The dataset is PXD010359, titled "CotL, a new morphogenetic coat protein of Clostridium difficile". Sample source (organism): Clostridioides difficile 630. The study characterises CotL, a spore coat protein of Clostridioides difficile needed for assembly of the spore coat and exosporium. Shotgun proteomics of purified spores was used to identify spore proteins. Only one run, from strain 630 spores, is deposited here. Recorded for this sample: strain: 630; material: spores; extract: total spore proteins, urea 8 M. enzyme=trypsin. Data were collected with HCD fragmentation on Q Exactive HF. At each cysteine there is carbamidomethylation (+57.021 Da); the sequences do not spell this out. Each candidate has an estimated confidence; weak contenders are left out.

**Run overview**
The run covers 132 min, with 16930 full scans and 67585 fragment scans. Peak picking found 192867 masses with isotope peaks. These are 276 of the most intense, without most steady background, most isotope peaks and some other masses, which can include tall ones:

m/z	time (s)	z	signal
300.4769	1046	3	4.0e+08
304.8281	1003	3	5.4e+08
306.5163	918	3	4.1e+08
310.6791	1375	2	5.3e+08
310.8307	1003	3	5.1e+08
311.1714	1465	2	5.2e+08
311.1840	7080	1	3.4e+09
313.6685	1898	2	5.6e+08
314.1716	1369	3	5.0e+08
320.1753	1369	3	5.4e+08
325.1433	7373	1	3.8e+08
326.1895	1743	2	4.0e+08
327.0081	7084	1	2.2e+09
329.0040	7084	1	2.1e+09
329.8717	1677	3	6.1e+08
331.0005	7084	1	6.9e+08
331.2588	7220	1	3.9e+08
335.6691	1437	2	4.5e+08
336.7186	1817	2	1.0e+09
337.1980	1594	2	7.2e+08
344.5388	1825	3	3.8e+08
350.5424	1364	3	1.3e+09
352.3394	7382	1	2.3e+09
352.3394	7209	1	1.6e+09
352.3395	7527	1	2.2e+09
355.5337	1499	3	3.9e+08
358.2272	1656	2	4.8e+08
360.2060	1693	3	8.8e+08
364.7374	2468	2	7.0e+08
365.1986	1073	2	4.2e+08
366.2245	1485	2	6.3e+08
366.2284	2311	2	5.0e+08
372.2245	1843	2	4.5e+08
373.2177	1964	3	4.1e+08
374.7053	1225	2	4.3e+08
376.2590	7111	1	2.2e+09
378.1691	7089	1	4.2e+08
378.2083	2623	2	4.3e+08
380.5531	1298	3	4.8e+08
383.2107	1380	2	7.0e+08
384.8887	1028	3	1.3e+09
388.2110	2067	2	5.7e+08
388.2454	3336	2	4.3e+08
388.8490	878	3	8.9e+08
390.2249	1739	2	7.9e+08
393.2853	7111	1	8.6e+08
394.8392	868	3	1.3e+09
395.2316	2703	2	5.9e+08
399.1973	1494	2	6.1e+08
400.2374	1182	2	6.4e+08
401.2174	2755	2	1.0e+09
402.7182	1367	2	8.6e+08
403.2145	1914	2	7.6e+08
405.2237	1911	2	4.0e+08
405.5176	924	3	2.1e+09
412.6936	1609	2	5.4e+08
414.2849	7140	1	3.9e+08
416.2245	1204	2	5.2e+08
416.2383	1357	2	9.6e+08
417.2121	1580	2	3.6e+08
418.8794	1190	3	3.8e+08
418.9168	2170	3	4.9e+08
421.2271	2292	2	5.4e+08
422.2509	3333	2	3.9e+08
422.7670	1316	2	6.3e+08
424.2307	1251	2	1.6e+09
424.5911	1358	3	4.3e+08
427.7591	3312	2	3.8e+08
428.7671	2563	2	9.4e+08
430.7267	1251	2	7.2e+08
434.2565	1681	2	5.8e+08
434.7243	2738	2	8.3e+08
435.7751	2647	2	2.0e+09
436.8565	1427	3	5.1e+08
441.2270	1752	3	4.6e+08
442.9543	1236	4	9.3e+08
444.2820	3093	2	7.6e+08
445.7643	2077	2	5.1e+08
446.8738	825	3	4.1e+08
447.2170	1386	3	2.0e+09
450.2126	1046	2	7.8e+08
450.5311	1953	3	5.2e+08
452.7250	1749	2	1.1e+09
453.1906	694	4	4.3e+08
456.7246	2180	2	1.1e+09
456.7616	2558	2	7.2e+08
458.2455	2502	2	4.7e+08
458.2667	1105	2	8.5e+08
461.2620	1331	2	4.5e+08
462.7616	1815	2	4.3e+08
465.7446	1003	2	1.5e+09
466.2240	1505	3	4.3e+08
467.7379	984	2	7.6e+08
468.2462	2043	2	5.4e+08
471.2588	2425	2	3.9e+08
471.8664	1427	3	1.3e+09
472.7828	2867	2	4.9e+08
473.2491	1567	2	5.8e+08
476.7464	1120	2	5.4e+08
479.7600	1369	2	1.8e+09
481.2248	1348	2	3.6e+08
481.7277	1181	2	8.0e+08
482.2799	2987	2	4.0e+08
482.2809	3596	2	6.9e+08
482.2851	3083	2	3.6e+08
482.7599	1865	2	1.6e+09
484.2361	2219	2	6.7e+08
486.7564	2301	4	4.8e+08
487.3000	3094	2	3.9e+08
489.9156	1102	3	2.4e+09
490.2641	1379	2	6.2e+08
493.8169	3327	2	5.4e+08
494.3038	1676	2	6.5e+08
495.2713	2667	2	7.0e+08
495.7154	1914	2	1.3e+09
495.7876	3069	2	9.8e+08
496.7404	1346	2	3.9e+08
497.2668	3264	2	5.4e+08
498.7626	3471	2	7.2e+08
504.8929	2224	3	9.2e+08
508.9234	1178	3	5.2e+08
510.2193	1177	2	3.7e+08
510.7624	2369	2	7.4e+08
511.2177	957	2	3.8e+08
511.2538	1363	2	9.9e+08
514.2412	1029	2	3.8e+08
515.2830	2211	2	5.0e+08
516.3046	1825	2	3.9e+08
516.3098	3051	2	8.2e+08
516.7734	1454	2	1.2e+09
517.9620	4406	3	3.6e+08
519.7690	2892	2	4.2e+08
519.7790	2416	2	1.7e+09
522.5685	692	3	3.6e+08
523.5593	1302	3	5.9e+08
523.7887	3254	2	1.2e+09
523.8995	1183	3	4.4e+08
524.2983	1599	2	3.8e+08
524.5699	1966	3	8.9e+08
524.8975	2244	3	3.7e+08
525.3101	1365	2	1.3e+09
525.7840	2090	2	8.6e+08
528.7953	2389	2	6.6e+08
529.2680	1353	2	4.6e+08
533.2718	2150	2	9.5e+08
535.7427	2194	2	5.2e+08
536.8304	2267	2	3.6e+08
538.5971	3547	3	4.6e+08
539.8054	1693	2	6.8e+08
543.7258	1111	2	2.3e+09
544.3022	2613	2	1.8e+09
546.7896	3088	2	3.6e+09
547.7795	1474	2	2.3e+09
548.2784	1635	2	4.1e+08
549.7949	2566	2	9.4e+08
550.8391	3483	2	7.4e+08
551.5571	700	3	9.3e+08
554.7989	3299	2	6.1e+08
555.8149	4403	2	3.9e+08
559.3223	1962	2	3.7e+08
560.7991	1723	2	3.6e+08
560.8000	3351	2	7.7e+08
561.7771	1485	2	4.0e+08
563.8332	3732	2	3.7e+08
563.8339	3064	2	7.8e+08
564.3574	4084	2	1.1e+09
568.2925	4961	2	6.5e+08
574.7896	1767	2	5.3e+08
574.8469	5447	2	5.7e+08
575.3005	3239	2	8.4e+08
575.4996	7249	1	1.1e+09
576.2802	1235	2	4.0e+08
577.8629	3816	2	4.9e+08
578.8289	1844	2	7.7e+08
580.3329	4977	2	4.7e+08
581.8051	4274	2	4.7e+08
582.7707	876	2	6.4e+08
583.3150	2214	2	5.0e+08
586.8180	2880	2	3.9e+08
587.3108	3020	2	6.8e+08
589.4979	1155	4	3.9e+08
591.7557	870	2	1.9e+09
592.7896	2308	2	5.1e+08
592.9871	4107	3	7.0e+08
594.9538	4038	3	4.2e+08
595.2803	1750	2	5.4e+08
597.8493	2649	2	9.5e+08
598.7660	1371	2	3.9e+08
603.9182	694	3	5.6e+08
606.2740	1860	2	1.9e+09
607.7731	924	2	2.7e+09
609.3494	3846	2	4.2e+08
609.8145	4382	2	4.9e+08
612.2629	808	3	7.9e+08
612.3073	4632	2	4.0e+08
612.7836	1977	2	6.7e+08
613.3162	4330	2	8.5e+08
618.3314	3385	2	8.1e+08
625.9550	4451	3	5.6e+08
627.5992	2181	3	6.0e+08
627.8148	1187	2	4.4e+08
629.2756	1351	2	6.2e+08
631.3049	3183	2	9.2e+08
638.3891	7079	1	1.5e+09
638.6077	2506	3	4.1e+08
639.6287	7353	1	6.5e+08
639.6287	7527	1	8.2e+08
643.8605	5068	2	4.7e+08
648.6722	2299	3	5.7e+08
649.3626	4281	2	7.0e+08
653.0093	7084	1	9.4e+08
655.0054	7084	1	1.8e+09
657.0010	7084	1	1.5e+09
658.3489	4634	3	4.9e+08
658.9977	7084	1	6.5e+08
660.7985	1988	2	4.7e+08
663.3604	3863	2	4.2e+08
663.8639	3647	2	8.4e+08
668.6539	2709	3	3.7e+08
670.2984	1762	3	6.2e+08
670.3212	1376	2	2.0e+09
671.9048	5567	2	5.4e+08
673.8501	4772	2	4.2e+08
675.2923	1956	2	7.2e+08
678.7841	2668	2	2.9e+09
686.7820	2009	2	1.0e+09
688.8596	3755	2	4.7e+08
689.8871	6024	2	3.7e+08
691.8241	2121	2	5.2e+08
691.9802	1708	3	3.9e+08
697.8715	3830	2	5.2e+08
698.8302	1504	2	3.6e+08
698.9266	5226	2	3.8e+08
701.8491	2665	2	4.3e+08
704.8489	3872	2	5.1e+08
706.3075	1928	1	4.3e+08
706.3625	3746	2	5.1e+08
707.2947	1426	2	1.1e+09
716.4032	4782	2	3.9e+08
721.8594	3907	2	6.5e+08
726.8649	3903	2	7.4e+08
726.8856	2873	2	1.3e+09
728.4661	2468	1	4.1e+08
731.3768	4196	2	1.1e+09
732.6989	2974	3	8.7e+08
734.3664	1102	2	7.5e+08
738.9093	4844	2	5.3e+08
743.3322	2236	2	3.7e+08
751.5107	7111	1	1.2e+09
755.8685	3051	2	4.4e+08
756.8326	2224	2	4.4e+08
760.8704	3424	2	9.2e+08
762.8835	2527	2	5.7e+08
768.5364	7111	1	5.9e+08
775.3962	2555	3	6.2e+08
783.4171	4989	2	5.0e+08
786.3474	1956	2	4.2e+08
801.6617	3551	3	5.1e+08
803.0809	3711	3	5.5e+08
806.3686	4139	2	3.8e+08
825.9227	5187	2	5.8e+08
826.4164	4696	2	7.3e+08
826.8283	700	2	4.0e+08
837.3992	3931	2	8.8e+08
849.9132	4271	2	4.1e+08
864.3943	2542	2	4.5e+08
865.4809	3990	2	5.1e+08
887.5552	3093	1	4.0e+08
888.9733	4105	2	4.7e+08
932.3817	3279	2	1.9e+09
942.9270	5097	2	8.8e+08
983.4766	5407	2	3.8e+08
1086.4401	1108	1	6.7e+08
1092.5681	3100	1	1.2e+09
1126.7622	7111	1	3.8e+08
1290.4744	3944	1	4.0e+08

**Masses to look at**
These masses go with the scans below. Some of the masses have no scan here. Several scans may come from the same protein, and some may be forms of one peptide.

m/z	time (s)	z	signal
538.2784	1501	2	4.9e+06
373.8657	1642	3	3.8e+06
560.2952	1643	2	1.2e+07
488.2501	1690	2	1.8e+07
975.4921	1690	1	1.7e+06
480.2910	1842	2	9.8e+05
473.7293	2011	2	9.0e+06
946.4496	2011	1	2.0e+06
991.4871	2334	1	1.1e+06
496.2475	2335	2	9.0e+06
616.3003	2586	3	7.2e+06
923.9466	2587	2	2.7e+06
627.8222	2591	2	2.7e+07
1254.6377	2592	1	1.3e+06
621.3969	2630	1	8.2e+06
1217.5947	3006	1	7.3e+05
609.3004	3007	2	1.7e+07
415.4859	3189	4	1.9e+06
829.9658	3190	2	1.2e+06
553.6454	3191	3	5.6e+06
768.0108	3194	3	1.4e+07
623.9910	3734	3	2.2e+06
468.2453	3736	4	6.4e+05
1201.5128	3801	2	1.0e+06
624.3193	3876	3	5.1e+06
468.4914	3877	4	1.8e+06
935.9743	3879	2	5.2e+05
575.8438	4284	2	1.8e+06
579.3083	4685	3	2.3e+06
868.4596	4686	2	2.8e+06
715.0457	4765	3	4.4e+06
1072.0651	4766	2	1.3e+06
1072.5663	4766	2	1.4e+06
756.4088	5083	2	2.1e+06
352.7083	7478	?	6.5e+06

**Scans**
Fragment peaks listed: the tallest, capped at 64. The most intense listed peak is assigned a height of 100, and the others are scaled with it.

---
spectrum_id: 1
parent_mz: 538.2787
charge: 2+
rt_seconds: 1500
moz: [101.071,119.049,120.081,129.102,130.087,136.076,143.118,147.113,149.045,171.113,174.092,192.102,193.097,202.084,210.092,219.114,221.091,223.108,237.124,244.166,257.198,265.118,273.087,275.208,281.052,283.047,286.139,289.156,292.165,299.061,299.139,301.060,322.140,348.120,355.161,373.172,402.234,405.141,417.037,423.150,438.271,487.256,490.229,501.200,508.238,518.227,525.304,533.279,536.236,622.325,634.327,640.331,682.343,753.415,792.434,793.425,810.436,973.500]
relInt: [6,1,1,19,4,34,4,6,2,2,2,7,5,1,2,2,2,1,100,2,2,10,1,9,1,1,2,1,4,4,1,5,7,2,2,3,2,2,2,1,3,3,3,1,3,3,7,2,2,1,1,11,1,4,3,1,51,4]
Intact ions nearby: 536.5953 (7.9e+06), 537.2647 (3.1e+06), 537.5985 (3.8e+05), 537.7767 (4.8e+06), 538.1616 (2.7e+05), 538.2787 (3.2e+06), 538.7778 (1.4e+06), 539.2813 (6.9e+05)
Interpreted peaks: 147.113 = y(1) +K | 275.208 = y(2) +K | 438.271 = y(3) +Y | 525.304 = y(4) +S | 640.331 = y(5) +D | 753.415 = y(6) +I | 810.436 = y(7) +G | 973.500 = y(8) +Y | 487.256 = y(8)^2 | 265.118 = b(2) +TY | 322.140 = b(3) +G | 129.102 = y(1)-H2O | 130.087 = y(1)-NH3 | 257.198 = y(2)-H2O | 622.325 = y(5)-H2O | 792.434 = y(7)-H2O | 237.124 = a(2) | 143.118 = int GI-CO | 171.113 = int GI | 193.097 = int YG-CO | 221.091 = int YG | 286.139 = int GID | 292.165 = int YK | 373.172 = int GIDS | 136.076 = imm. Y
Potential peptides:
* TYGIDSYKK as its M+1 isotope [0.99]
Protein: 3-mercaptopyruvate sulfurtransferase (sseA, Q18C56)

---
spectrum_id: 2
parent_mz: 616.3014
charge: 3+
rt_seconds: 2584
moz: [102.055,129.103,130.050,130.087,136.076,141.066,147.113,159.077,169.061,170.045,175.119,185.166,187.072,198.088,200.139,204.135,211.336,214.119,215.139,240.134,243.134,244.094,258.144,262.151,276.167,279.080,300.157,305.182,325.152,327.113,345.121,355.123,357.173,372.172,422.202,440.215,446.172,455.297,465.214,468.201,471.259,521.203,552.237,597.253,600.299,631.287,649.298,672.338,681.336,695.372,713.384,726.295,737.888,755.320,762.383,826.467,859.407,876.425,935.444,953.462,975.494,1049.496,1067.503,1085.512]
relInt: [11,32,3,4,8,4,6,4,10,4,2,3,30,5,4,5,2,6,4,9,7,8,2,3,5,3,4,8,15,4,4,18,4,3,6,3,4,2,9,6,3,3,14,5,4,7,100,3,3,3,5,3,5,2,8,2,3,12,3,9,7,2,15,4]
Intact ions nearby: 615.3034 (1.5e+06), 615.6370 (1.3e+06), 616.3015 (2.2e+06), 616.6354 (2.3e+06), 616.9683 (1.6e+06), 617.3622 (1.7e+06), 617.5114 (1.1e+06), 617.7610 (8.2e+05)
Interpreted peaks: 147.113 = y(1) +K | 204.135 = y(2) +G | 305.182 = y(3) +T | 465.214 = y(4) +C | 649.298 = y(6) +PS | 325.152 = y(6)^2 | 762.383 = y(7) +I | 876.425 = y(8) +N | 975.494 = y(9) +V | 681.336 = y(12)^2 +EEK | 737.888 = y(13)^2 +L | 187.072 = b(2) +EG | 244.094 = b(3) +G | 1085.512 = b(10) | 129.103 = y(1)-H2O | 130.087 = y(1)-NH3 | 631.287 = y(6)-H2O | 859.407 = y(8)-NH3 | 672.338 = y(12)-H2O^2 | 169.061 = b(2)-H2O | 355.123 = b(4)-H2O | 597.253 = b(6)-H2O | 726.295 = b(7)-H2O | 953.462 = b(9)-H2O | 1067.503 = b(10)-H2O | 102.055 = a(1) | 159.077 = a(2) | 214.119 = int VN | 215.139 = int EL-CO | 240.134 = int EK-H2O | 243.134 = int EL | 258.144 = int EK | 300.157 = int GEL | 327.113 = int PSC-H2O | 345.121 = int PSC | 446.172 = int PSCT | 455.297 = int KVNI | 471.259 = int EKVN
Potential peptides:
* EGGELEEKVNIPSCTGK [0.99]
Protein: 3-mercaptopyruvate sulfurtransferase (sseA, Q18C56)

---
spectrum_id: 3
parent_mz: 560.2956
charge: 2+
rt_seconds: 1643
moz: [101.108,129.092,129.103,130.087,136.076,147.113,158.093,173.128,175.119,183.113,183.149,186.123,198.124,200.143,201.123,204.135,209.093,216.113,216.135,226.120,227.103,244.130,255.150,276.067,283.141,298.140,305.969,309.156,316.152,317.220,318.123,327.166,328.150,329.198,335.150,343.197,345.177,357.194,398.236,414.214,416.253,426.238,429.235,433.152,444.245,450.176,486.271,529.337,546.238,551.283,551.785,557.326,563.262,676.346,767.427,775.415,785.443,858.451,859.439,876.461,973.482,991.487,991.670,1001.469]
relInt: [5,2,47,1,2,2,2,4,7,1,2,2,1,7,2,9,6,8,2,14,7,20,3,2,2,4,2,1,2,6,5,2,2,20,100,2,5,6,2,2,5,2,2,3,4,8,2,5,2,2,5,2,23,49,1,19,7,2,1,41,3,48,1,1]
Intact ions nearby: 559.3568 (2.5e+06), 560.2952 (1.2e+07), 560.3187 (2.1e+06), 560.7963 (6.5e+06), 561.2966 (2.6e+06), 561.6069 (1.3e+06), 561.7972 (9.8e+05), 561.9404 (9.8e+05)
Interpreted peaks: 175.119 = y(1) +R | 335.150 = y(2) +C | 450.176 = y(3) +D | 563.262 = y(4) +I | 676.346 = y(5) +I | 775.415 = y(6) +V | 876.461 = y(7) +T | 991.487 = y(8) +D | 244.130 = b(2) +KD | 345.177 = b(3) +T | 444.245 = b(4) +V | 557.326 = b(5) +I | 785.443 = b(7) +ID | 158.093 = y(1)-NH3 | 318.123 = y(2)-NH3 | 433.152 = y(3)-NH3 | 546.238 = y(4)-NH3 | 858.451 = y(7)-H2O | 859.439 = y(7)-NH3 | 973.482 = y(8)-H2O | 226.120 = b(2)-H2O | 227.103 = b(2)-NH3 | 327.166 = b(3)-H2O | 328.150 = b(3)-NH3 | 426.238 = b(4)-H2O | 767.427 = b(7)-H2O | 101.108 = a(1) | 216.135 = a(2) | 416.253 = a(4) | 529.337 = a(5) | 551.785 = p-NH3^2 | 173.128 = int TV-CO | 183.113 = int TV-H2O | 201.123 = int TV | 276.067 = int DC | 298.140 = int DTV-H2O | 316.152 = int DTV | 429.235 = int DTVI
Potential peptides:
* KDTVIIDCR [0.99]
Protein: 3-mercaptopyruvate sulfurtransferase (sseA, Q18C56)

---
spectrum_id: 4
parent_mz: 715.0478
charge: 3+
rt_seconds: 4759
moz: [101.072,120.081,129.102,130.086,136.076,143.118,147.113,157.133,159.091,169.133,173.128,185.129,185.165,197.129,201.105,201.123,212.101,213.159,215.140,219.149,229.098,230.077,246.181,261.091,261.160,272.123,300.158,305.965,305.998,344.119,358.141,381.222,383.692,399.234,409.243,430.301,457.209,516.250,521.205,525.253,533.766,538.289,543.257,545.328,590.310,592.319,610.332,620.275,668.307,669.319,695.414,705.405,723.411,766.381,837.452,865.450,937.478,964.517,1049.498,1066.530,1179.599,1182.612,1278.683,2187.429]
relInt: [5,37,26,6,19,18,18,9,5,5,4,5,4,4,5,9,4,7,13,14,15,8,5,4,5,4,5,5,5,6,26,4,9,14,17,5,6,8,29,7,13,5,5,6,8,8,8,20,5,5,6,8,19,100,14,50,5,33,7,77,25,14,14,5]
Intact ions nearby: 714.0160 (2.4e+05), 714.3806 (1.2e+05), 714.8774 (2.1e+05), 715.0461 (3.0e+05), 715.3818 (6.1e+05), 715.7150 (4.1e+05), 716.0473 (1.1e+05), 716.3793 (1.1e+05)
Interpreted peaks: 147.113 = y(1) +K | 246.181 = y(2) +V | 409.243 = y(3) +Y | 538.289 = y(4) +E | 669.319 = y(5) +M | 766.381 = y(6) +P | 383.692 = y(6)^2 | 865.450 = y(7) +V | 964.517 = y(8) +V | 399.234 = b(3) +EIR | 610.332 = b(5) +PN | 723.411 = b(6) +I | 837.452 = b(7) +N | 1066.530 = b(9) +ND | 533.766 = b(9)^2 | 1179.599 = b(10) +L | 590.310 = b(10)^2 | 1278.683 = b(11) +V | 129.102 = y(1)-H2O | 130.086 = y(1)-NH3 | 381.222 = b(3)-H2O | 592.319 = b(5)-H2O | 705.405 = b(6)-H2O | 1049.498 = b(9)-NH3 | 525.253 = b(9)-NH3^2 | 215.140 = a(2) | 695.414 = a(6) | 169.133 = int VP-CO | 185.165 = int LV-CO | 197.129 = int VP | 201.105 = int PM-CO | 212.101 = int PN | 213.159 = int LV | 229.098 = int PM | 230.077 = int ND | 261.091 = int ME | 344.119 = int NND | 358.141 = int PME | 457.209 = int VPME | 521.205 = int PMEY | 620.275 = int PMEYV | 136.076 = imm. Y
Potential peptides:
* EIRPNINNDLVVPMEYVK [0.99]
Protein: 3-mercaptopyruvate sulfurtransferase (sseA, Q18C56)

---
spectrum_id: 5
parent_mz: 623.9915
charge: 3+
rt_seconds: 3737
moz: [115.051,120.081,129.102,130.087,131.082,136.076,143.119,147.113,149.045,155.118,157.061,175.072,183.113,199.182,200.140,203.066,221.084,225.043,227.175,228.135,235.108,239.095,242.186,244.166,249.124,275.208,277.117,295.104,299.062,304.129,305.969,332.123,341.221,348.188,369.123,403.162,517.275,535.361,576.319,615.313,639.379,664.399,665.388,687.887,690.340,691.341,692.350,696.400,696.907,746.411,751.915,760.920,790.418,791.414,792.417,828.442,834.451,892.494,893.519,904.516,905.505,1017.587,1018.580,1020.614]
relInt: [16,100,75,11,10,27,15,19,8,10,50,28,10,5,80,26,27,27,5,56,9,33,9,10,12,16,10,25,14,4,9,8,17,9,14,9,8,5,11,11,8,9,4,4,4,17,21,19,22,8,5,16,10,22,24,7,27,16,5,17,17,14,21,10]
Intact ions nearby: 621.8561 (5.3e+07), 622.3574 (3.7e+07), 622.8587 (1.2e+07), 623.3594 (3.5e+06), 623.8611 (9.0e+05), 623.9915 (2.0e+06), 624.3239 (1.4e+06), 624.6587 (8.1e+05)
Interpreted peaks: 147.113 = y(1) +K | 275.208 = y(2) +K | 535.361 = y(4) +FL | 664.399 = y(5) +E | 1020.614 = y(8) +KDI | 639.379 = y(11)^2 +GSL | 696.400 = y(12)^2 +N | 760.920 = y(13)^2 +E | 834.451 = y(14)^2 +F | 203.066 = b(2) +SD | 129.102 = y(1)-H2O | 130.087 = y(1)-NH3 | 687.887 = y(12)-NH3^2 | 751.915 = y(13)-H2O^2 | 332.123 = b(3)-H2O | 175.072 = a(2) | 120.081 = imm. F | 696.907 = y(12)^2 isotope
Potential peptides:
* SDFENGSLKDIEFLKK [0.99]
Protein: 3-mercaptopyruvate sulfurtransferase (sseA, Q18C56)

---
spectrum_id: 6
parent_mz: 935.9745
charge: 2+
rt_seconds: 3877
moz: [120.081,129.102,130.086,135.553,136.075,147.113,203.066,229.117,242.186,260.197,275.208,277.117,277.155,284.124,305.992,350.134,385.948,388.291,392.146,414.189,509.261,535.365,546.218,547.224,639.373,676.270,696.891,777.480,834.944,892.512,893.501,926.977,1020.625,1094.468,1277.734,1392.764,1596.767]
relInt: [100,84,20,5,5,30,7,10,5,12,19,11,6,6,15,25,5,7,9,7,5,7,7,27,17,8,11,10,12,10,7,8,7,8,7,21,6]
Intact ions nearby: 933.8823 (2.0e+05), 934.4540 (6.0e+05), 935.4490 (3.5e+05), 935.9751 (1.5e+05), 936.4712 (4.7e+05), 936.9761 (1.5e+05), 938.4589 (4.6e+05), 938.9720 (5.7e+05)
Compared with scan 5, this peptide measures about 0.98 Da heavier. Recurring here: that scan's b(2), y(1), y(2), y(4), y(8) and y(11)^2. Moved by the same mass, divided by the ion's charge: scan 5's y(12)^2 to 696.891, y(14)^2 to 834.944.
Interpreted peaks: 147.113 = y(1) +K | 275.208 = y(2) +K | 388.291 = y(3) +L | 535.365 = y(4) +F | 777.480 = y(6) +IE | 892.512 = y(7) +D | 1020.625 = y(8) +K | 1277.734 = y(11) +GSL | 639.373 = y(11)^2 | 1392.764 = y(12) +N(+0.98) | 696.891 = y(12)^2 | 834.944 = y(14)^2 +FE | 203.066 = b(2) +SD | 350.134 = b(3) +F | 1094.468 = b(10) | 1596.767 = b(14) | 129.102 = y(1)-H2O | 130.086 = y(1)-NH3 | 926.977 = p-H2O^2 | 229.117 = int DI | 242.186 = int LK | 277.117 = int FE | 392.146 = int DFE | 120.081 = imm. F
Potential peptides:
* SDFEN(+0.98)GSLKDIEFLKK [0.99]
Protein: 3-mercaptopyruvate sulfurtransferase (sseA, Q18C56)

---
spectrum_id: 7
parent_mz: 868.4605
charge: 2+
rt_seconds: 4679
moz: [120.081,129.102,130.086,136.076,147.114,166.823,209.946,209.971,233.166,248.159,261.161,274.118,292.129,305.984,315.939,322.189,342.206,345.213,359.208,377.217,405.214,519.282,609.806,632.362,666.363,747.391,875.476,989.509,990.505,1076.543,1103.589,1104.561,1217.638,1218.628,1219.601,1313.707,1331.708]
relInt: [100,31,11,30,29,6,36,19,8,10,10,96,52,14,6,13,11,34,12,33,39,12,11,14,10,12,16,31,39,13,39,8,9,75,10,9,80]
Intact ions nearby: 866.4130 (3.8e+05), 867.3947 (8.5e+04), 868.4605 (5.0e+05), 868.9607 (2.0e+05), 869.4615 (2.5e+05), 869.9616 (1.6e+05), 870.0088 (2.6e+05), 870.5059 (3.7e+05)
Interpreted peaks: 147.114 = y(1) +K | 248.159 = y(2) +T | 345.213 = y(3) +P | 519.282 = y(5) +SS | 632.362 = y(6) +L | 747.391 = y(7) +D | 875.476 = y(8) +K | 990.505 = y(9) +D | 1103.589 = y(10) +I | 1218.628 = y(11) +D | 609.806 = y(11)^2 | 1331.708 = y(12) +L | 666.363 = y(12)^2 | 292.129 = b(3) +GSF | 405.214 = b(4) +I | 1104.561 = b(10) | 1217.638 = b(11) +L | 129.102 = y(1)-H2O | 130.086 = y(1)-NH3 | 1313.707 = y(12)-H2O | 274.118 = b(3)-H2O | 377.217 = a(4) | 233.166 = int FI-CO | 261.161 = int FI | 120.081 = imm. F
Potential peptides:
* GSFILDIDKDLSSPTK [0.99]
Protein: 3-mercaptopyruvate sulfurtransferase (sseA, Q18C56)

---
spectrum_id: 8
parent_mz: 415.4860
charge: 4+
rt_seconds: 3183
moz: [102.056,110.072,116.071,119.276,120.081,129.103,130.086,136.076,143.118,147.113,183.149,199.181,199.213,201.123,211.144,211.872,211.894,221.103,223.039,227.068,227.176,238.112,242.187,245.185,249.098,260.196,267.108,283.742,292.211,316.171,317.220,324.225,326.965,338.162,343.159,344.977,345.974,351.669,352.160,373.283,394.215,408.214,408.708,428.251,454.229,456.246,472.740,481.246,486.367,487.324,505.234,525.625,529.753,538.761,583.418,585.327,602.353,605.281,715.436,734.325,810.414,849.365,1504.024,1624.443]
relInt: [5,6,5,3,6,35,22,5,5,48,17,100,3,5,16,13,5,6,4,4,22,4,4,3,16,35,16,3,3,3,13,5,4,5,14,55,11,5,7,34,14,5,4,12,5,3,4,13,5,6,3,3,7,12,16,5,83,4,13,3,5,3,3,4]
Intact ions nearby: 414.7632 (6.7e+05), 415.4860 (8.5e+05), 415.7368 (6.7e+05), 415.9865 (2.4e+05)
Interpreted peaks: 147.113 = y(1) +K | 260.196 = y(2) +L | 373.283 = y(3) +I | 486.367 = y(4) +L | 583.418 = y(5) +P | 292.211 = y(5)^2 | 267.108 = b(2) +EH | 481.246 = b(9)^2 | 538.761 = b(10)^2 +D | 129.103 = y(1)-H2O | 130.086 = y(1)-NH3 | 242.187 = y(2)-H2O | 249.098 = b(2)-H2O | 605.281 = b(6)-H2O | 351.669 = b(7)-H2O^2 | 352.160 = b(7)-NH3^2 | 408.214 = b(8)-H2O^2 | 408.708 = b(8)-NH3^2 | 472.740 = b(9)-NH3^2 | 529.753 = b(10)-H2O^2 | 102.056 = a(1) | 454.229 = int PLQD | 110.072 = imm. H
Potential peptides:
* EHGGKNPLQDPLILK [0.99]
Protein: 3-mercaptopyruvate sulfurtransferase (sseA, Q18C56)

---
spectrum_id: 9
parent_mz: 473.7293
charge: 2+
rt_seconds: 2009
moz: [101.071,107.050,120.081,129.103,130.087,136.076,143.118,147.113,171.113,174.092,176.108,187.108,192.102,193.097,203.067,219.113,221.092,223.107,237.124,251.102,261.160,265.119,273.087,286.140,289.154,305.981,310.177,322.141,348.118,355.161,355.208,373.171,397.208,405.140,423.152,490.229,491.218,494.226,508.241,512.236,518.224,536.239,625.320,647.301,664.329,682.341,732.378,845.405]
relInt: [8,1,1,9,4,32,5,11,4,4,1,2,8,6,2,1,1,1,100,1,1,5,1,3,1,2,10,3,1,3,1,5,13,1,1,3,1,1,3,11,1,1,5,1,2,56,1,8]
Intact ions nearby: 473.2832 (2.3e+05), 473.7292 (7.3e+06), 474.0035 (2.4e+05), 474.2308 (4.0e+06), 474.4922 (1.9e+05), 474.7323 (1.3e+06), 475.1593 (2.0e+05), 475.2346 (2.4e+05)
Interpreted peaks: 147.113 = y(1) +K | 310.177 = y(2) +Y | 397.208 = y(3) +S | 512.236 = y(4) +D | 625.320 = y(5) +I | 682.341 = y(6) +G | 845.405 = y(7) +Y | 265.119 = b(2) +TY | 322.141 = b(3) +G | 129.103 = y(1)-H2O | 130.087 = y(1)-NH3 | 494.226 = y(4)-H2O | 664.329 = y(6)-H2O | 237.124 = a(2) | 143.118 = int GI-CO | 171.113 = int GI | 193.097 = int YG-CO | 203.067 = int DS | 221.092 = int YG | 223.107 = int SY-CO | 251.102 = int SY | 286.140 = int GID | 373.171 = int GIDS | 136.076 = imm. Y
Potential peptides:
* TYGIDSYK [0.99]
Protein: 3-mercaptopyruvate sulfurtransferase (sseA, Q18C56)

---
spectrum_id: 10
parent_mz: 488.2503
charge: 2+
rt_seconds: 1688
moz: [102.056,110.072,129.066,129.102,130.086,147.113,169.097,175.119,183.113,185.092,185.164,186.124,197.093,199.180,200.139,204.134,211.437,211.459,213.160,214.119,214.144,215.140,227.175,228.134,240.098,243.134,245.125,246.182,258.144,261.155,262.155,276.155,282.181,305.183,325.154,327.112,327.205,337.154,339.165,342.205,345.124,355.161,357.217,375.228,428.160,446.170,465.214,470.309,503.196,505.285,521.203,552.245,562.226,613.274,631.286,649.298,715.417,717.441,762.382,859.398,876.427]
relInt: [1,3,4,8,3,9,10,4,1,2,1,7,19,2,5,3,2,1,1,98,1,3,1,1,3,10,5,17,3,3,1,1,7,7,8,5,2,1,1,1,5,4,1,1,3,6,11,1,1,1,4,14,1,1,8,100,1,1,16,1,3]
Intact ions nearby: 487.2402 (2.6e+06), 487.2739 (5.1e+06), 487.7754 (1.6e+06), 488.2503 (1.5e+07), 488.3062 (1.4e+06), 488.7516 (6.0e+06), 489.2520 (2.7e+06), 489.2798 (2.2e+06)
Compared with scan 2, the neutral mass is about 871.40 Da lighter. Shared peaks include scan 2's y(1), y(2), y(3), y(4), y(6), y(6)^2, y(7) and y(8). Shifted by that mass: that scan's b(10) to 214.119 (b(2) here).
Interpreted peaks: 147.113 = y(1) +K | 204.134 = y(2) +G | 305.183 = y(3) +T | 465.214 = y(4) +C | 552.245 = y(5) +S | 649.298 = y(6) +P | 325.154 = y(6)^2 | 762.382 = y(7) +I | 876.427 = y(8) +N | 214.119 = b(2) +VN | 327.205 = b(3) +I | 129.102 = y(1)-H2O | 130.086 = y(1)-NH3 | 631.286 = y(6)-H2O | 859.398 = y(8)-NH3 | 197.093 = b(2)-NH3 | 186.124 = a(2) | 185.092 = int PS | 200.139 = int NI-CO | 228.134 = int NI | 327.112 = int PSC-H2O | 345.124 = int PSC | 446.170 = int PSCT
Potential peptides:
* VNIPSCTGK [0.99]
Protein: 3-mercaptopyruvate sulfurtransferase (sseA, Q18C56)

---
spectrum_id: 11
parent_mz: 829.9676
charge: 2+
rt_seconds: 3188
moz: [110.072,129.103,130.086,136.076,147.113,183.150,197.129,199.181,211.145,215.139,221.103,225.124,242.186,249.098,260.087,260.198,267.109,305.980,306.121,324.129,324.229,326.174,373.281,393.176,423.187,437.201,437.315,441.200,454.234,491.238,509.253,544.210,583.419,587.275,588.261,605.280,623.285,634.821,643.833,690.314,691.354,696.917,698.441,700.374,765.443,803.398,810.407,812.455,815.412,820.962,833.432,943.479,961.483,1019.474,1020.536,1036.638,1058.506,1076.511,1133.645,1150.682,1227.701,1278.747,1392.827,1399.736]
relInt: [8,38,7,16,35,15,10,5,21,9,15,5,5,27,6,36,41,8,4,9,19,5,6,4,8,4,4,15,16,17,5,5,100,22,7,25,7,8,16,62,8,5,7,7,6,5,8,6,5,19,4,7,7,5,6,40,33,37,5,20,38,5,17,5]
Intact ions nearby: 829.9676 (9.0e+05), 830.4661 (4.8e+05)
The same neutral mass as scan 8, in a different charge state and at about the same time. Recurring here: that scan's b(2), y(1), y(2), y(3) and y(5).
Interpreted peaks: 147.113 = y(1) +K | 260.198 = y(2) +L | 373.281 = y(3) +I | 583.419 = y(5) +PL | 698.441 = y(6) +D | 1036.638 = y(9) +PLQ | 1150.682 = y(10) +N | 1392.827 = y(13) +GGK | 696.917 = y(13)^2 | 765.443 = y(14)^2 +H | 267.109 = b(2) +EH | 324.129 = b(3) +G | 509.253 = b(5) +GK | 623.285 = b(6) +N | 833.432 = b(8) +PL | 961.483 = b(9) +Q | 1076.511 = b(10) +D | 587.275 = b(11)^2 +P | 643.833 = b(12)^2 +L | 1399.736 = b(13) +I | 700.374 = b(13)^2 | 129.103 = y(1)-H2O | 130.086 = y(1)-NH3 | 242.186 = y(2)-H2O | 1133.645 = y(10)-NH3 | 249.098 = b(2)-H2O | 306.121 = b(3)-H2O | 491.238 = b(5)-H2O | 605.280 = b(6)-H2O | 815.412 = b(8)-H2O | 943.479 = b(9)-H2O | 1058.506 = b(10)-H2O | 634.821 = b(12)-H2O^2 | 691.354 = b(13)-H2O^2 | 820.962 = p-H2O^2 | 183.150 = int PL-CO | 211.145 = int PL | 324.229 = int PLI | 326.174 = int DPL | 437.315 = int PLIL | 454.234 = int PLQD | 110.072 = imm. H
Potential peptides:
* EHGGKNPLQDPLILK [0.99]
Protein: 3-mercaptopyruvate sulfurtransferase (sseA, Q18C56)

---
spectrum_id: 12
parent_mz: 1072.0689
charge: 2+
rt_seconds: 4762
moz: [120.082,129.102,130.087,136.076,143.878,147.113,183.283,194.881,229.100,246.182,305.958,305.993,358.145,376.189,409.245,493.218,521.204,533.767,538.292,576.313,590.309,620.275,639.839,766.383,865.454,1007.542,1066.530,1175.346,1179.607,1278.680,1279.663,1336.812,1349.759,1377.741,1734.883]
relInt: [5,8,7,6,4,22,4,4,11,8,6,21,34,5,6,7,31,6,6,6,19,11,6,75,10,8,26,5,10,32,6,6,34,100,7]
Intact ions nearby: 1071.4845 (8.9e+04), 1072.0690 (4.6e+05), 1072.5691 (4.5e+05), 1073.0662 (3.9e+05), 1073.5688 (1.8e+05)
The same neutral mass as scan 4, in a different charge state and at about the same time. Shared peaks include that scan's b(10)^2, b(11), y(1), y(2), y(3), y(4), y(6) and y(7).
Interpreted peaks: 147.113 = y(1) +K | 246.182 = y(2) +V | 409.245 = y(3) +Y | 538.292 = y(4) +E | 766.383 = y(6) +PM | 865.454 = y(7) +V | 1007.542 = y(17)^2 | 1066.530 = b(9) | 533.767 = b(9)^2 | 1179.607 = b(10) +L | 590.309 = b(10)^2 | 1278.680 = b(11) +V | 639.839 = b(11)^2 | 1377.741 = b(12) +V | 1734.883 = b(15) +PME | 129.102 = y(1)-H2O | 130.087 = y(1)-NH3 | 1349.759 = a(12) | 229.100 = int PM | 358.145 = int PME | 521.204 = int PMEY | 620.275 = int PMEYV | 136.076 = imm. Y
Potential peptides:
* EIRPNINNDLVVPMEYVK [0.99]
Protein: 3-mercaptopyruvate sulfurtransferase (sseA, Q18C56)

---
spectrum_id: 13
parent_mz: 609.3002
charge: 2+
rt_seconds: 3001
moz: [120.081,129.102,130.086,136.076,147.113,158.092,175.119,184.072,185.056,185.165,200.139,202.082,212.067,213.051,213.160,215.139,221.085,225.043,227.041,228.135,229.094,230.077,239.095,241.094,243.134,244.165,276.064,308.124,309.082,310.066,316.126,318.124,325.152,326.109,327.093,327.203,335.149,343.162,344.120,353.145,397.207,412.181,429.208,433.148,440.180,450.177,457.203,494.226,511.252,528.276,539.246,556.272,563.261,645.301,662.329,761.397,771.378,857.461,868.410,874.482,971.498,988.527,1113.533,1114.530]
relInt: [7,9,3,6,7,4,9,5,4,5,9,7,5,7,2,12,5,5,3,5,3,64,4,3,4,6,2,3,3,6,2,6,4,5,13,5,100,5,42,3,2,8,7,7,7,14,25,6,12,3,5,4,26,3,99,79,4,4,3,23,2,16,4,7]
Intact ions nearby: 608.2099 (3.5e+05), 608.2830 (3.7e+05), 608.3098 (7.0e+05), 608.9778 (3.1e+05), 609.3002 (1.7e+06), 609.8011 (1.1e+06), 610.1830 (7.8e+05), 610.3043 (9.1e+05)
Interpreted peaks: 175.119 = y(1) +R | 335.149 = y(2) +C | 450.177 = y(3) +D | 563.261 = y(4) +I | 662.329 = y(5) +V | 761.397 = y(6) +V | 874.482 = y(7) +L | 988.527 = y(8) +N | 230.077 = b(2) +ND | 344.120 = b(3) +N | 457.203 = b(4) +L | 556.272 = b(5) +V | 158.092 = y(1)-NH3 | 318.124 = y(2)-NH3 | 433.148 = y(3)-NH3 | 645.301 = y(5)-NH3 | 857.461 = y(7)-NH3 | 971.498 = y(8)-NH3 | 212.067 = b(2)-H2O | 213.051 = b(2)-NH3 | 326.109 = b(3)-H2O | 327.093 = b(3)-NH3 | 440.180 = b(4)-NH3 | 539.246 = b(5)-NH3 | 202.082 = a(2) | 316.126 = a(3) | 429.208 = a(4) | 528.276 = a(5) | 185.165 = int LV-CO | 200.139 = int NL-CO | 213.160 = int LV | 228.135 = int NL | 276.064 = int DC | 327.203 = int NLV | 343.162 = int DNL
Potential peptides:
* NDNLVVIDCR [0.99]
Protein: 3-mercaptopyruvate sulfurtransferase (sseA, Q18C56)

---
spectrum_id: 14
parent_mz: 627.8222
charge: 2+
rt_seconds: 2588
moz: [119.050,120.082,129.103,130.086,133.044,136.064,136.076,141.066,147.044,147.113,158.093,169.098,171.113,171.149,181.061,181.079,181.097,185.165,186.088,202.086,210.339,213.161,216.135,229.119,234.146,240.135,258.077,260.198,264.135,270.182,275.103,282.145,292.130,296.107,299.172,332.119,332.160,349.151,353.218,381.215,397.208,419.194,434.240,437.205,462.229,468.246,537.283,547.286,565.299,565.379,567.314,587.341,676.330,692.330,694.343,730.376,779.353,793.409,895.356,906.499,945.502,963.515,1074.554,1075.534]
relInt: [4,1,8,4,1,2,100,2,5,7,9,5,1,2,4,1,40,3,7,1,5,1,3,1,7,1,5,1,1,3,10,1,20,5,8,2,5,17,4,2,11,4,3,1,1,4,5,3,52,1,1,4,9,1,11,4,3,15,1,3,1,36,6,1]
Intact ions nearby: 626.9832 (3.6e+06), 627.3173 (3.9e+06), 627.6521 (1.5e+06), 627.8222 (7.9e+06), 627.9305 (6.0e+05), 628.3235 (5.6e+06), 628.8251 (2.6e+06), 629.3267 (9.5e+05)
Interpreted peaks: 147.113 = y(1) +K | 234.146 = y(2) +S | 397.208 = y(3) +Y | 468.246 = y(4) +A | 565.299 = y(5) +P | 694.343 = y(6) +E | 793.409 = y(7) +V | 906.499 = y(8) +L | 963.515 = y(9) +G | 292.130 = b(2) +YQ | 349.151 = b(3) +G | 129.103 = y(1)-H2O | 130.086 = y(1)-NH3 | 216.135 = y(2)-H2O | 547.286 = y(5)-H2O | 676.330 = y(6)-H2O | 945.502 = y(9)-H2O | 1074.554 = y(10)-NH3 | 537.283 = y(10)-H2O^2 | 275.103 = b(2)-NH3 | 264.135 = a(2) | 158.093 = int QG-CO | 169.098 = int PA | 171.113 = int GL | 185.165 = int LV-CO | 186.088 = int QG | 213.161 = int LV | 229.119 = int VE | 270.182 = int GLV | 299.172 = int QGL | 332.160 = int PAY | 419.194 = int PAYS | 136.076 = imm. Y
Potential peptides:
* YQGLVEPAYSK [0.99]
Protein: 3-mercaptopyruvate sulfurtransferase (sseA, Q18C56)

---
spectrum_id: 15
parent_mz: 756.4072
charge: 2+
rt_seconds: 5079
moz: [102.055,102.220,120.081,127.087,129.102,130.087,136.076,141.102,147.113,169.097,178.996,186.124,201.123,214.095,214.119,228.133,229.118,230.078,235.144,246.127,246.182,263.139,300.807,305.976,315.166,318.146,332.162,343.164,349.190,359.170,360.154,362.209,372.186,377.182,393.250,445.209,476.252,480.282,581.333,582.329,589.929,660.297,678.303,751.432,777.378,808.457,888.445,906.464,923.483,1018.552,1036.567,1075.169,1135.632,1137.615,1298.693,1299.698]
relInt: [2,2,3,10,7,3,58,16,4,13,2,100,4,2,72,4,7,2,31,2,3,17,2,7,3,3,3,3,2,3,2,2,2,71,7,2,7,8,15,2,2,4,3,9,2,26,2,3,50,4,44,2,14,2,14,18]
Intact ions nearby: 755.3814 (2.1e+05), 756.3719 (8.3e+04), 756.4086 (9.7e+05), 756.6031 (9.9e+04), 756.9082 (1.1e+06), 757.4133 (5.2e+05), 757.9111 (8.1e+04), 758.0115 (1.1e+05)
Interpreted peaks: 147.113 = y(1) +K | 246.182 = y(2) +V | 393.250 = y(3) +F | 480.282 = y(4) +S | 581.333 = y(5) +T | 751.432 = y(7) +GI | 808.457 = y(8) +G | 923.483 = y(9) +D | 1036.567 = y(10) +L | 1135.632 = y(11) +V | 1298.693 = y(12) +Y | 214.119 = b(2) +NV | 377.182 = b(3) +Y | 476.252 = b(4) +V | 129.102 = y(1)-H2O | 130.087 = y(1)-NH3 | 906.464 = y(9)-NH3 | 1018.552 = y(10)-H2O | 359.170 = b(3)-H2O | 360.154 = b(3)-NH3 | 186.124 = a(2) | 349.190 = a(3) | 201.123 = int LD-CO | 228.133 = int GGI | 229.118 = int LD | 230.078 = int DGG | 235.144 = int VY-CO | 263.139 = int VY | 343.164 = int LDGG | 362.209 = int VYV | 120.081 = imm. F | 136.076 = imm. Y | 1299.698 = y(12) isotope
Potential peptides:
* NVYVLDGGITSFVK [0.99]
Protein: 3-mercaptopyruvate sulfurtransferase (sseA, Q18C56)

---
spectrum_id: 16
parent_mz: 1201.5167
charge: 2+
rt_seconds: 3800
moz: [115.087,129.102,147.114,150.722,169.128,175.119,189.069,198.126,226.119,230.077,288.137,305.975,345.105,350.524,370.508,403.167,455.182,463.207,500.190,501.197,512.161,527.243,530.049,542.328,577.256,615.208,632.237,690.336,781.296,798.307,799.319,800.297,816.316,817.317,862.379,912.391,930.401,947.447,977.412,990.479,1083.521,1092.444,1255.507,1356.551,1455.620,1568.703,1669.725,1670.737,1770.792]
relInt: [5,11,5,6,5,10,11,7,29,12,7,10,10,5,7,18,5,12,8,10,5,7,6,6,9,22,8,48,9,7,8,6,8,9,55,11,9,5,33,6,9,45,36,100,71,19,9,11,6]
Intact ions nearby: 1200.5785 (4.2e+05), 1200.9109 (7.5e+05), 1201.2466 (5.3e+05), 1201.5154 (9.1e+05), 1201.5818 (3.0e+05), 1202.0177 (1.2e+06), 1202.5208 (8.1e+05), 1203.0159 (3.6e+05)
Interpreted peaks: 175.119 = y(1) +R | 463.207 = y(4) +GAC | 577.256 = y(5) +N | 690.336 = y(6) +L | 862.379 = y(8) +GD | 977.412 = y(9) +D | 1092.444 = y(10) +D | 1255.507 = y(11) +Y | 1356.551 = y(12) +T | 1455.620 = y(13) +V | 1568.703 = y(14) +I | 1669.725 = y(15) +T | 1770.792 = y(16) +T | 189.069 = b(2) +MG | 288.137 = b(3) +V | 403.167 = b(4) +D | 632.237 = b(6) +ND | 500.190 = b(5)-NH3 | 615.208 = b(6)-NH3 | 816.316 = b(8)-H2O | 817.317 = b(8)-NH3 | 930.401 = b(9)-NH3 | 230.077 = int DN | 345.105 = int DND | 1670.737 = y(15) isotope
Potential peptides:
* MGVDNDTTIVTYDDGDLNGACR [0.99]
Protein: 3-mercaptopyruvate sulfurtransferase (sseA, Q18C56)

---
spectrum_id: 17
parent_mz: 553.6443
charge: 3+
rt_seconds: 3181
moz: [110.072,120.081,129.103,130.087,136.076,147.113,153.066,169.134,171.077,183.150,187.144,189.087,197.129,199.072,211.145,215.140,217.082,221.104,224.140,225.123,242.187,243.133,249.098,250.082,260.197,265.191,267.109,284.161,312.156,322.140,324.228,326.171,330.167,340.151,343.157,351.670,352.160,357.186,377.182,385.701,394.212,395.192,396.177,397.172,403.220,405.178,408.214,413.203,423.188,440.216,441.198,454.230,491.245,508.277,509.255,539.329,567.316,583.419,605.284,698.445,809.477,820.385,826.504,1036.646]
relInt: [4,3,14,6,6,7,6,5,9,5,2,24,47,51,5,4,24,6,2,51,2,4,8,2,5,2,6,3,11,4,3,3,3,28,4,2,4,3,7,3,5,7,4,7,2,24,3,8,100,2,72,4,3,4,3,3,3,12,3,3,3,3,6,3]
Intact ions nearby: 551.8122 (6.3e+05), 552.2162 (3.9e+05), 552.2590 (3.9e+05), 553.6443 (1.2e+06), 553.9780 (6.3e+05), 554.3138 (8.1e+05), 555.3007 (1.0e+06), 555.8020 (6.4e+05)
The same neutral mass as scan 8, in a different charge state and at about the same time. Shared peaks include scan 8's b(2), y(1), y(2) and y(5).
Interpreted peaks: 147.113 = y(1) +K | 260.197 = y(2) +L | 187.144 = y(3)^2 +I | 583.419 = y(5) +PL | 698.445 = y(6) +D | 826.504 = y(7) +Q | 1036.646 = y(9) +PL | 267.109 = b(2) +EH | 129.103 = y(1)-H2O | 130.087 = y(1)-NH3 | 242.187 = y(2)-H2O | 809.477 = y(7)-NH3 | 249.098 = b(2)-H2O | 605.284 = b(6)-H2O | 351.670 = b(7)-H2O^2 | 352.160 = b(7)-NH3^2 | 408.214 = b(8)-H2O^2 | 110.072 = imm. H
Potential peptides:
* EHGGKNPLQDPLILK [0.90]
Protein: 3-mercaptopyruvate sulfurtransferase (sseA, Q18C56)

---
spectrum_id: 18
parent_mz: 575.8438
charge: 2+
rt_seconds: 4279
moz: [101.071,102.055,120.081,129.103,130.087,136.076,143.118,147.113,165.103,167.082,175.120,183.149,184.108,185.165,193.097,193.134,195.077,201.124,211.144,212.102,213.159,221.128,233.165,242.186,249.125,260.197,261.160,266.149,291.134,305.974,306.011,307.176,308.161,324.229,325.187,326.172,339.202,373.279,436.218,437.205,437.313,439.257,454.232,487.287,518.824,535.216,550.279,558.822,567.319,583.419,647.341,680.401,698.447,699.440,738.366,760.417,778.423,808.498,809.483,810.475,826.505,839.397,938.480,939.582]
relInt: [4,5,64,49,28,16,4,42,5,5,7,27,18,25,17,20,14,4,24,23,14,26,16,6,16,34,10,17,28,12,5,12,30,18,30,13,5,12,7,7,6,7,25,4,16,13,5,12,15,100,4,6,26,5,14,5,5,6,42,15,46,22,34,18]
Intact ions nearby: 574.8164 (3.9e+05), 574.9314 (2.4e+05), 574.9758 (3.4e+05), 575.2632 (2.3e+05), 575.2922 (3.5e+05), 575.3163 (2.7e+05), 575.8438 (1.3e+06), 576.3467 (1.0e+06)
Relative to scan 17, the neutral mass is about 508.24 Da lighter. The peaks in common include scan 17's y(1), y(2), y(5), y(6) and y(7).
Interpreted peaks: 147.113 = y(1) +K | 260.197 = y(2) +L | 373.279 = y(3) +I | 583.419 = y(5) +PL | 698.447 = y(6) +D | 826.505 = y(7) +Q | 939.582 = y(8) +L | 518.824 = y(9)^2 +P | 212.102 = b(2) +NP | 325.187 = b(3) +L | 129.103 = y(1)-H2O | 130.087 = y(1)-NH3 | 242.186 = y(2)-H2O | 808.498 = y(7)-H2O | 809.483 = y(7)-NH3 | 195.077 = b(2)-NH3 | 307.176 = b(3)-H2O | 308.161 = b(3)-NH3 | 436.218 = b(4)-NH3 | 184.108 = a(2) | 183.149 = int PL-CO | 211.144 = int PL | 324.229 = int PLI | 326.172 = int DPL | 339.202 = int PLQ | 437.313 = int PLIL | 439.257 = int DPLI | 454.232 = int PLQD | 101.071 = imm. Q
Potential peptides:
* NPLQDPLILK [0.99]
Protein: 3-mercaptopyruvate sulfurtransferase (sseA, Q18C56)

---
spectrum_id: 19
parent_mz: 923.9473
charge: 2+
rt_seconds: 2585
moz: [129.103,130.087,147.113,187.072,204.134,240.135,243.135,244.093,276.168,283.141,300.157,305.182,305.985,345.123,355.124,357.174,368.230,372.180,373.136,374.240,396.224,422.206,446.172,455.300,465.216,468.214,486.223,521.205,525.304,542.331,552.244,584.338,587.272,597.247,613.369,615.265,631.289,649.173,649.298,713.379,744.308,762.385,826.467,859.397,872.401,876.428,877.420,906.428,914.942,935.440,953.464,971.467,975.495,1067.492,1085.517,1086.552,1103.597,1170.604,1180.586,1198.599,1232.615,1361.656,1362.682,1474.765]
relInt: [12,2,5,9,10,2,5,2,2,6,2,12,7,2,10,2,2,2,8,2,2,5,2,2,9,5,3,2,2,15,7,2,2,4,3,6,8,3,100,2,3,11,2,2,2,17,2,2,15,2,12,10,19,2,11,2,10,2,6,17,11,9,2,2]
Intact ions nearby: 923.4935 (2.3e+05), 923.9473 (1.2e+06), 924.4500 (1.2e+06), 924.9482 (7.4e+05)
Same neutral mass as scan 2, in a different charge state and at about the same time. The peaks in common include scan 2's y(1), y(2), y(3), y(4), y(6), y(7), y(8) and y(9).
Interpreted peaks: 147.113 = y(1) +K | 204.134 = y(2) +G | 305.182 = y(3) +T | 465.216 = y(4) +C | 552.244 = y(5) +S | 649.298 = y(6) +P | 762.385 = y(7) +I | 876.428 = y(8) +N | 975.495 = y(9) +V | 1103.597 = y(10) +K | 1232.615 = y(11) +E | 1361.656 = y(12) +E | 1474.765 = y(13) +L | 187.072 = b(2) +EG | 244.093 = b(3) +G | 373.136 = b(4) +E | 486.223 = b(5) +L | 615.265 = b(6) +E | 744.308 = b(7) +E | 872.401 = b(8) +K | 971.467 = b(9) +V | 1085.517 = b(10) +N | 1198.599 = b(11) +I | 129.103 = y(1)-H2O | 130.087 = y(1)-NH3 | 631.289 = y(6)-H2O | 859.397 = y(8)-NH3 | 1086.552 = y(10)-NH3 | 355.124 = b(4)-H2O | 468.214 = b(5)-H2O | 597.247 = b(6)-H2O | 953.464 = b(9)-H2O | 1067.492 = b(10)-H2O | 1180.586 = b(11)-H2O | 587.272 = a(6) | 1170.604 = a(11) | 914.942 = p-H2O^2 | 243.135 = int EL | 300.157 = int GEL | 345.123 = int PSC | 372.180 = int ELE | 446.172 = int PSCT | 455.300 = int KVNI
Potential peptides:
* EGGELEEKVNIPSCTGK [0.99]
Protein: 3-mercaptopyruvate sulfurtransferase (sseA, Q18C56)

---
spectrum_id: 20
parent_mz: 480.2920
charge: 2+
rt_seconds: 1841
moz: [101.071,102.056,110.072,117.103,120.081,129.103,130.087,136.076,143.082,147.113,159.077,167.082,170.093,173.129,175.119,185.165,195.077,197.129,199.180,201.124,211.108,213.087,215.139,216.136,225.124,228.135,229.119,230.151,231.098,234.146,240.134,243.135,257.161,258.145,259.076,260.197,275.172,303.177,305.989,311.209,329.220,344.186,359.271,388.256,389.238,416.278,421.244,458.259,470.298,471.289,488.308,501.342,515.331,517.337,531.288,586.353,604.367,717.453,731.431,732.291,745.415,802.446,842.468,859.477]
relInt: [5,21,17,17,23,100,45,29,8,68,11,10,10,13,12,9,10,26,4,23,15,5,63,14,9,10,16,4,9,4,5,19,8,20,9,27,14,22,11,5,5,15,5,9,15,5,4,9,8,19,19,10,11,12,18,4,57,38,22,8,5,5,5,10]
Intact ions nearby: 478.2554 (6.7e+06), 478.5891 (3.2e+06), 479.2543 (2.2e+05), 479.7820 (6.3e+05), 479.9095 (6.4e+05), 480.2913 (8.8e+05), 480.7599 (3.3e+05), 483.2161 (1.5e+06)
Interpreted peaks: 147.113 = y(1) +K | 389.238 = y(3) +LE | 517.337 = y(4) +K | 604.367 = y(5) +S | 717.453 = y(6) +I | 243.135 = b(2) +EL | 129.103 = y(1)-H2O | 130.087 = y(1)-NH3 | 258.145 = y(2)-H2O | 586.353 = y(5)-H2O | 225.124 = b(2)-H2O | 102.056 = a(1) | 215.139 = a(2) | 471.289 = p-H2O^2 | 311.209 = int ISK-H2O | 329.220 = int ISK | 458.259 = int SKLE
Potential peptides:
* ELISKLEK [0.90]
Protein: 3-mercaptopyruvate sulfurtransferase (sseA, Q18C56)

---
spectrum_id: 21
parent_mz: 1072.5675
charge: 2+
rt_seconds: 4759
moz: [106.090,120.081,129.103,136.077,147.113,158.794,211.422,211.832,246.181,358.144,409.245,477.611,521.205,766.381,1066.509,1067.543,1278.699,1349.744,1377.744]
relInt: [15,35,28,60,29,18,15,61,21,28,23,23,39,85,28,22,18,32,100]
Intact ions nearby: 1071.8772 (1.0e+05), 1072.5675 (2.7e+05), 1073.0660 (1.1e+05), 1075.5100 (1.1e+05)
Interpreted peaks: 147.113 = y(1) +K | 246.181 = y(2) +V | 409.245 = y(3) +Y | 766.381 = y(6) +PME | 1066.509 = b(9) | 1278.699 = b(11) +LV | 1377.744 = b(12) +V | 129.103 = y(1)-H2O | 358.144 = int PME | 521.205 = int PMEY | 136.077 = imm. Y
Potential peptides:
* EIRPNINNDLVVPMEYVK as its M+1 isotope [0.90]
Protein: 3-mercaptopyruvate sulfurtransferase (sseA, Q18C56)

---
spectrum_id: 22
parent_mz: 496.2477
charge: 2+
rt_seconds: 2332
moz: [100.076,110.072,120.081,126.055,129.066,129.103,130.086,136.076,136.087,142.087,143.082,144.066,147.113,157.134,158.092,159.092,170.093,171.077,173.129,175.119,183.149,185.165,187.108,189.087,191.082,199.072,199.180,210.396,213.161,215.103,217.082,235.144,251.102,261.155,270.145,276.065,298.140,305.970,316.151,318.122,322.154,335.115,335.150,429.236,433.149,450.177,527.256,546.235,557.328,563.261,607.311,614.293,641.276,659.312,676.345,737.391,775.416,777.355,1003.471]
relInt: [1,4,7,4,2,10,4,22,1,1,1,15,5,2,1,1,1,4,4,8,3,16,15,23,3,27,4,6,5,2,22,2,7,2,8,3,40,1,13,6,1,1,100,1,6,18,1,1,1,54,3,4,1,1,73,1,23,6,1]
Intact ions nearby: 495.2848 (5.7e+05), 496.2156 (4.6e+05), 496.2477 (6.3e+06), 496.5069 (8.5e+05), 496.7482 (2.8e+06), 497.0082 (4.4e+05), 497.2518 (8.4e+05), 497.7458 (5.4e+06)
Against scan 3, this peptide measures about 128.10 Da lighter. The peaks in common include scan 3's y(1), y(2), y(3), y(4), y(5) and y(6). Moved by the same mass: scan 3's b(3) to 217.082 (b(2) here), b(4) to 316.151 (b(3) here), b(5) to 429.236 (b(4) here).
Interpreted peaks: 175.119 = y(1) +R | 335.150 = y(2) +C | 450.177 = y(3) +D | 563.261 = y(4) +I | 676.345 = y(5) +I | 775.416 = y(6) +V | 217.082 = b(2) +DT | 316.151 = b(3) +V | 429.236 = b(4) +I | 158.092 = y(1)-NH3 | 318.122 = y(2)-NH3 | 433.149 = y(3)-NH3 | 546.235 = y(4)-NH3 | 659.312 = y(5)-NH3 | 199.072 = b(2)-H2O | 298.140 = b(3)-H2O | 189.087 = a(2) | 185.165 = int VI-CO | 213.161 = int VI | 276.065 = int DC
Potential peptides:
* DTVIIDCR [0.99]
Protein: 3-mercaptopyruvate sulfurtransferase (sseA, Q18C56)

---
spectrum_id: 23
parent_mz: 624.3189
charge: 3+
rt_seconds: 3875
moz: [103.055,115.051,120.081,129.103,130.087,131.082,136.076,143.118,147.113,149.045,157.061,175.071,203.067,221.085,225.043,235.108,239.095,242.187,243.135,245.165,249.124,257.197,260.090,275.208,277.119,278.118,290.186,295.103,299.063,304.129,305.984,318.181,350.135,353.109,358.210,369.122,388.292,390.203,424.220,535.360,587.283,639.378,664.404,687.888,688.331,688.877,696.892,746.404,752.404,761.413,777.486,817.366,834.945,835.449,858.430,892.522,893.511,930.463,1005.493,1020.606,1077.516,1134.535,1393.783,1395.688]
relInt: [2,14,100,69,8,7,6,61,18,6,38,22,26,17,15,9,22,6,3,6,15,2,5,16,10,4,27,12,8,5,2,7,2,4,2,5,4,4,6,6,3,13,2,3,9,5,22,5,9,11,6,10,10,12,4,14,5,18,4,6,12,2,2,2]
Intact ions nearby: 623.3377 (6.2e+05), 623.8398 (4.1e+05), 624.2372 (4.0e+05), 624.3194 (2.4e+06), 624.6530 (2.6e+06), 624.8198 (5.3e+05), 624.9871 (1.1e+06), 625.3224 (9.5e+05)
Same neutral mass as scan 6, in a different charge state and at about the same time. Recurring here: that scan's y(3), y(4), y(6), y(7), y(8), y(11)^2, y(12)^2 and y(14)^2.
Interpreted peaks: 147.113 = y(1) +K | 275.208 = y(2) +K | 388.292 = y(3) +L | 535.360 = y(4) +F | 664.404 = y(5) +E | 777.486 = y(6) +I | 892.522 = y(7) +D | 1020.606 = y(8) +K | 639.378 = y(11)^2 +GSL | 696.892 = y(12)^2 +N(+0.98) | 761.413 = y(13)^2 +E | 834.945 = y(14)^2 +F | 203.067 = b(2) +SD | 350.135 = b(3) +F | 129.103 = y(1)-H2O | 130.087 = y(1)-NH3 | 257.197 = y(2)-H2O | 687.888 = y(12)-H2O^2 | 752.404 = y(13)-H2O^2 | 175.071 = a(2) | 260.090 = int N(+0.98)GS | 390.203 = int IEF | 120.081 = imm. F | 835.449 = y(14)^2 isotope
Potential peptides:
* SDFEN(+0.98)GSLKDIEFLKK [0.99]
Protein: 3-mercaptopyruvate sulfurtransferase (sseA, Q18C56)

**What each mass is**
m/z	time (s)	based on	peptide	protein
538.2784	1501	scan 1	TYGIDSYKK as its M+1 isotope	sseA
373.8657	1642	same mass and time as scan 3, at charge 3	KDTVIIDCR	sseA
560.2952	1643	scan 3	KDTVIIDCR	sseA
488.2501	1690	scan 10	VNIPSCTGK	sseA
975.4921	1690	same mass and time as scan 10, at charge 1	VNIPSCTGK	sseA
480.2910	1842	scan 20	ELISKLEK	sseA
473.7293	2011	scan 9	TYGIDSYK	sseA
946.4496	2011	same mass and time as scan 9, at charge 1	TYGIDSYK	sseA
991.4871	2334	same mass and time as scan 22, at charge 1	DTVIIDCR	sseA
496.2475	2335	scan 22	DTVIIDCR	sseA
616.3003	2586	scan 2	EGGELEEKVNIPSCTGK	sseA
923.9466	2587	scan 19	EGGELEEKVNIPSCTGK	sseA
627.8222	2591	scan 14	YQGLVEPAYSK	sseA
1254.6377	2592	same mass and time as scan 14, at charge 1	YQGLVEPAYSK	sseA
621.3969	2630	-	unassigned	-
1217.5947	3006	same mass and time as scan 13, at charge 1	NDNLVVIDCR	sseA
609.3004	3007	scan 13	NDNLVVIDCR	sseA
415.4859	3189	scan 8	EHGGKNPLQDPLILK	sseA
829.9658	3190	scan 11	EHGGKNPLQDPLILK	sseA
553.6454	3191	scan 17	EHGGKNPLQDPLILK	sseA
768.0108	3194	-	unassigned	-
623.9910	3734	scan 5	SDFENGSLKDIEFLKK	sseA
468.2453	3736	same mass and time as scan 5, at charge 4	SDFENGSLKDIEFLKK	sseA
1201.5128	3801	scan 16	MGVDNDTTIVTYDDGDLNGACR	sseA
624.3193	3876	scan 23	SDFEN(+0.98)GSLKDIEFLKK	sseA
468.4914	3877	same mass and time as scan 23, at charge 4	SDFEN(+0.98)GSLKDIEFLKK	sseA
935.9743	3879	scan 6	SDFEN(+0.98)GSLKDIEFLKK	sseA
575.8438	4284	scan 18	NPLQDPLILK	sseA
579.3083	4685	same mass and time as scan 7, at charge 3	GSFILDIDKDLSSPTK	sseA
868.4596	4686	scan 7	GSFILDIDKDLSSPTK	sseA
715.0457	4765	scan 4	EIRPNINNDLVVPMEYVK	sseA
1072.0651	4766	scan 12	EIRPNINNDLVVPMEYVK	sseA
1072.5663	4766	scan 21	EIRPNINNDLVVPMEYVK as its M+1 isotope	sseA
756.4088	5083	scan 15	NVYVLDGGITSFVK	sseA
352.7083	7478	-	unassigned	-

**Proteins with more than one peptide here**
- Scans 1, 2, 3, 4, 5, 6, 7, 8, 9, 10, 11, 12, 13, 14, 15, 16, 17, 18, 19, 20, 21, 22 and 23: 16 peptides of 3-mercaptopyruvate sulfurtransferase (sseA, Q18C56). These scans cover residues 9-26, 33-41, 46-76, 82-103, 115-163, 169-177, 182-192 and 210-225 of its 283 residues.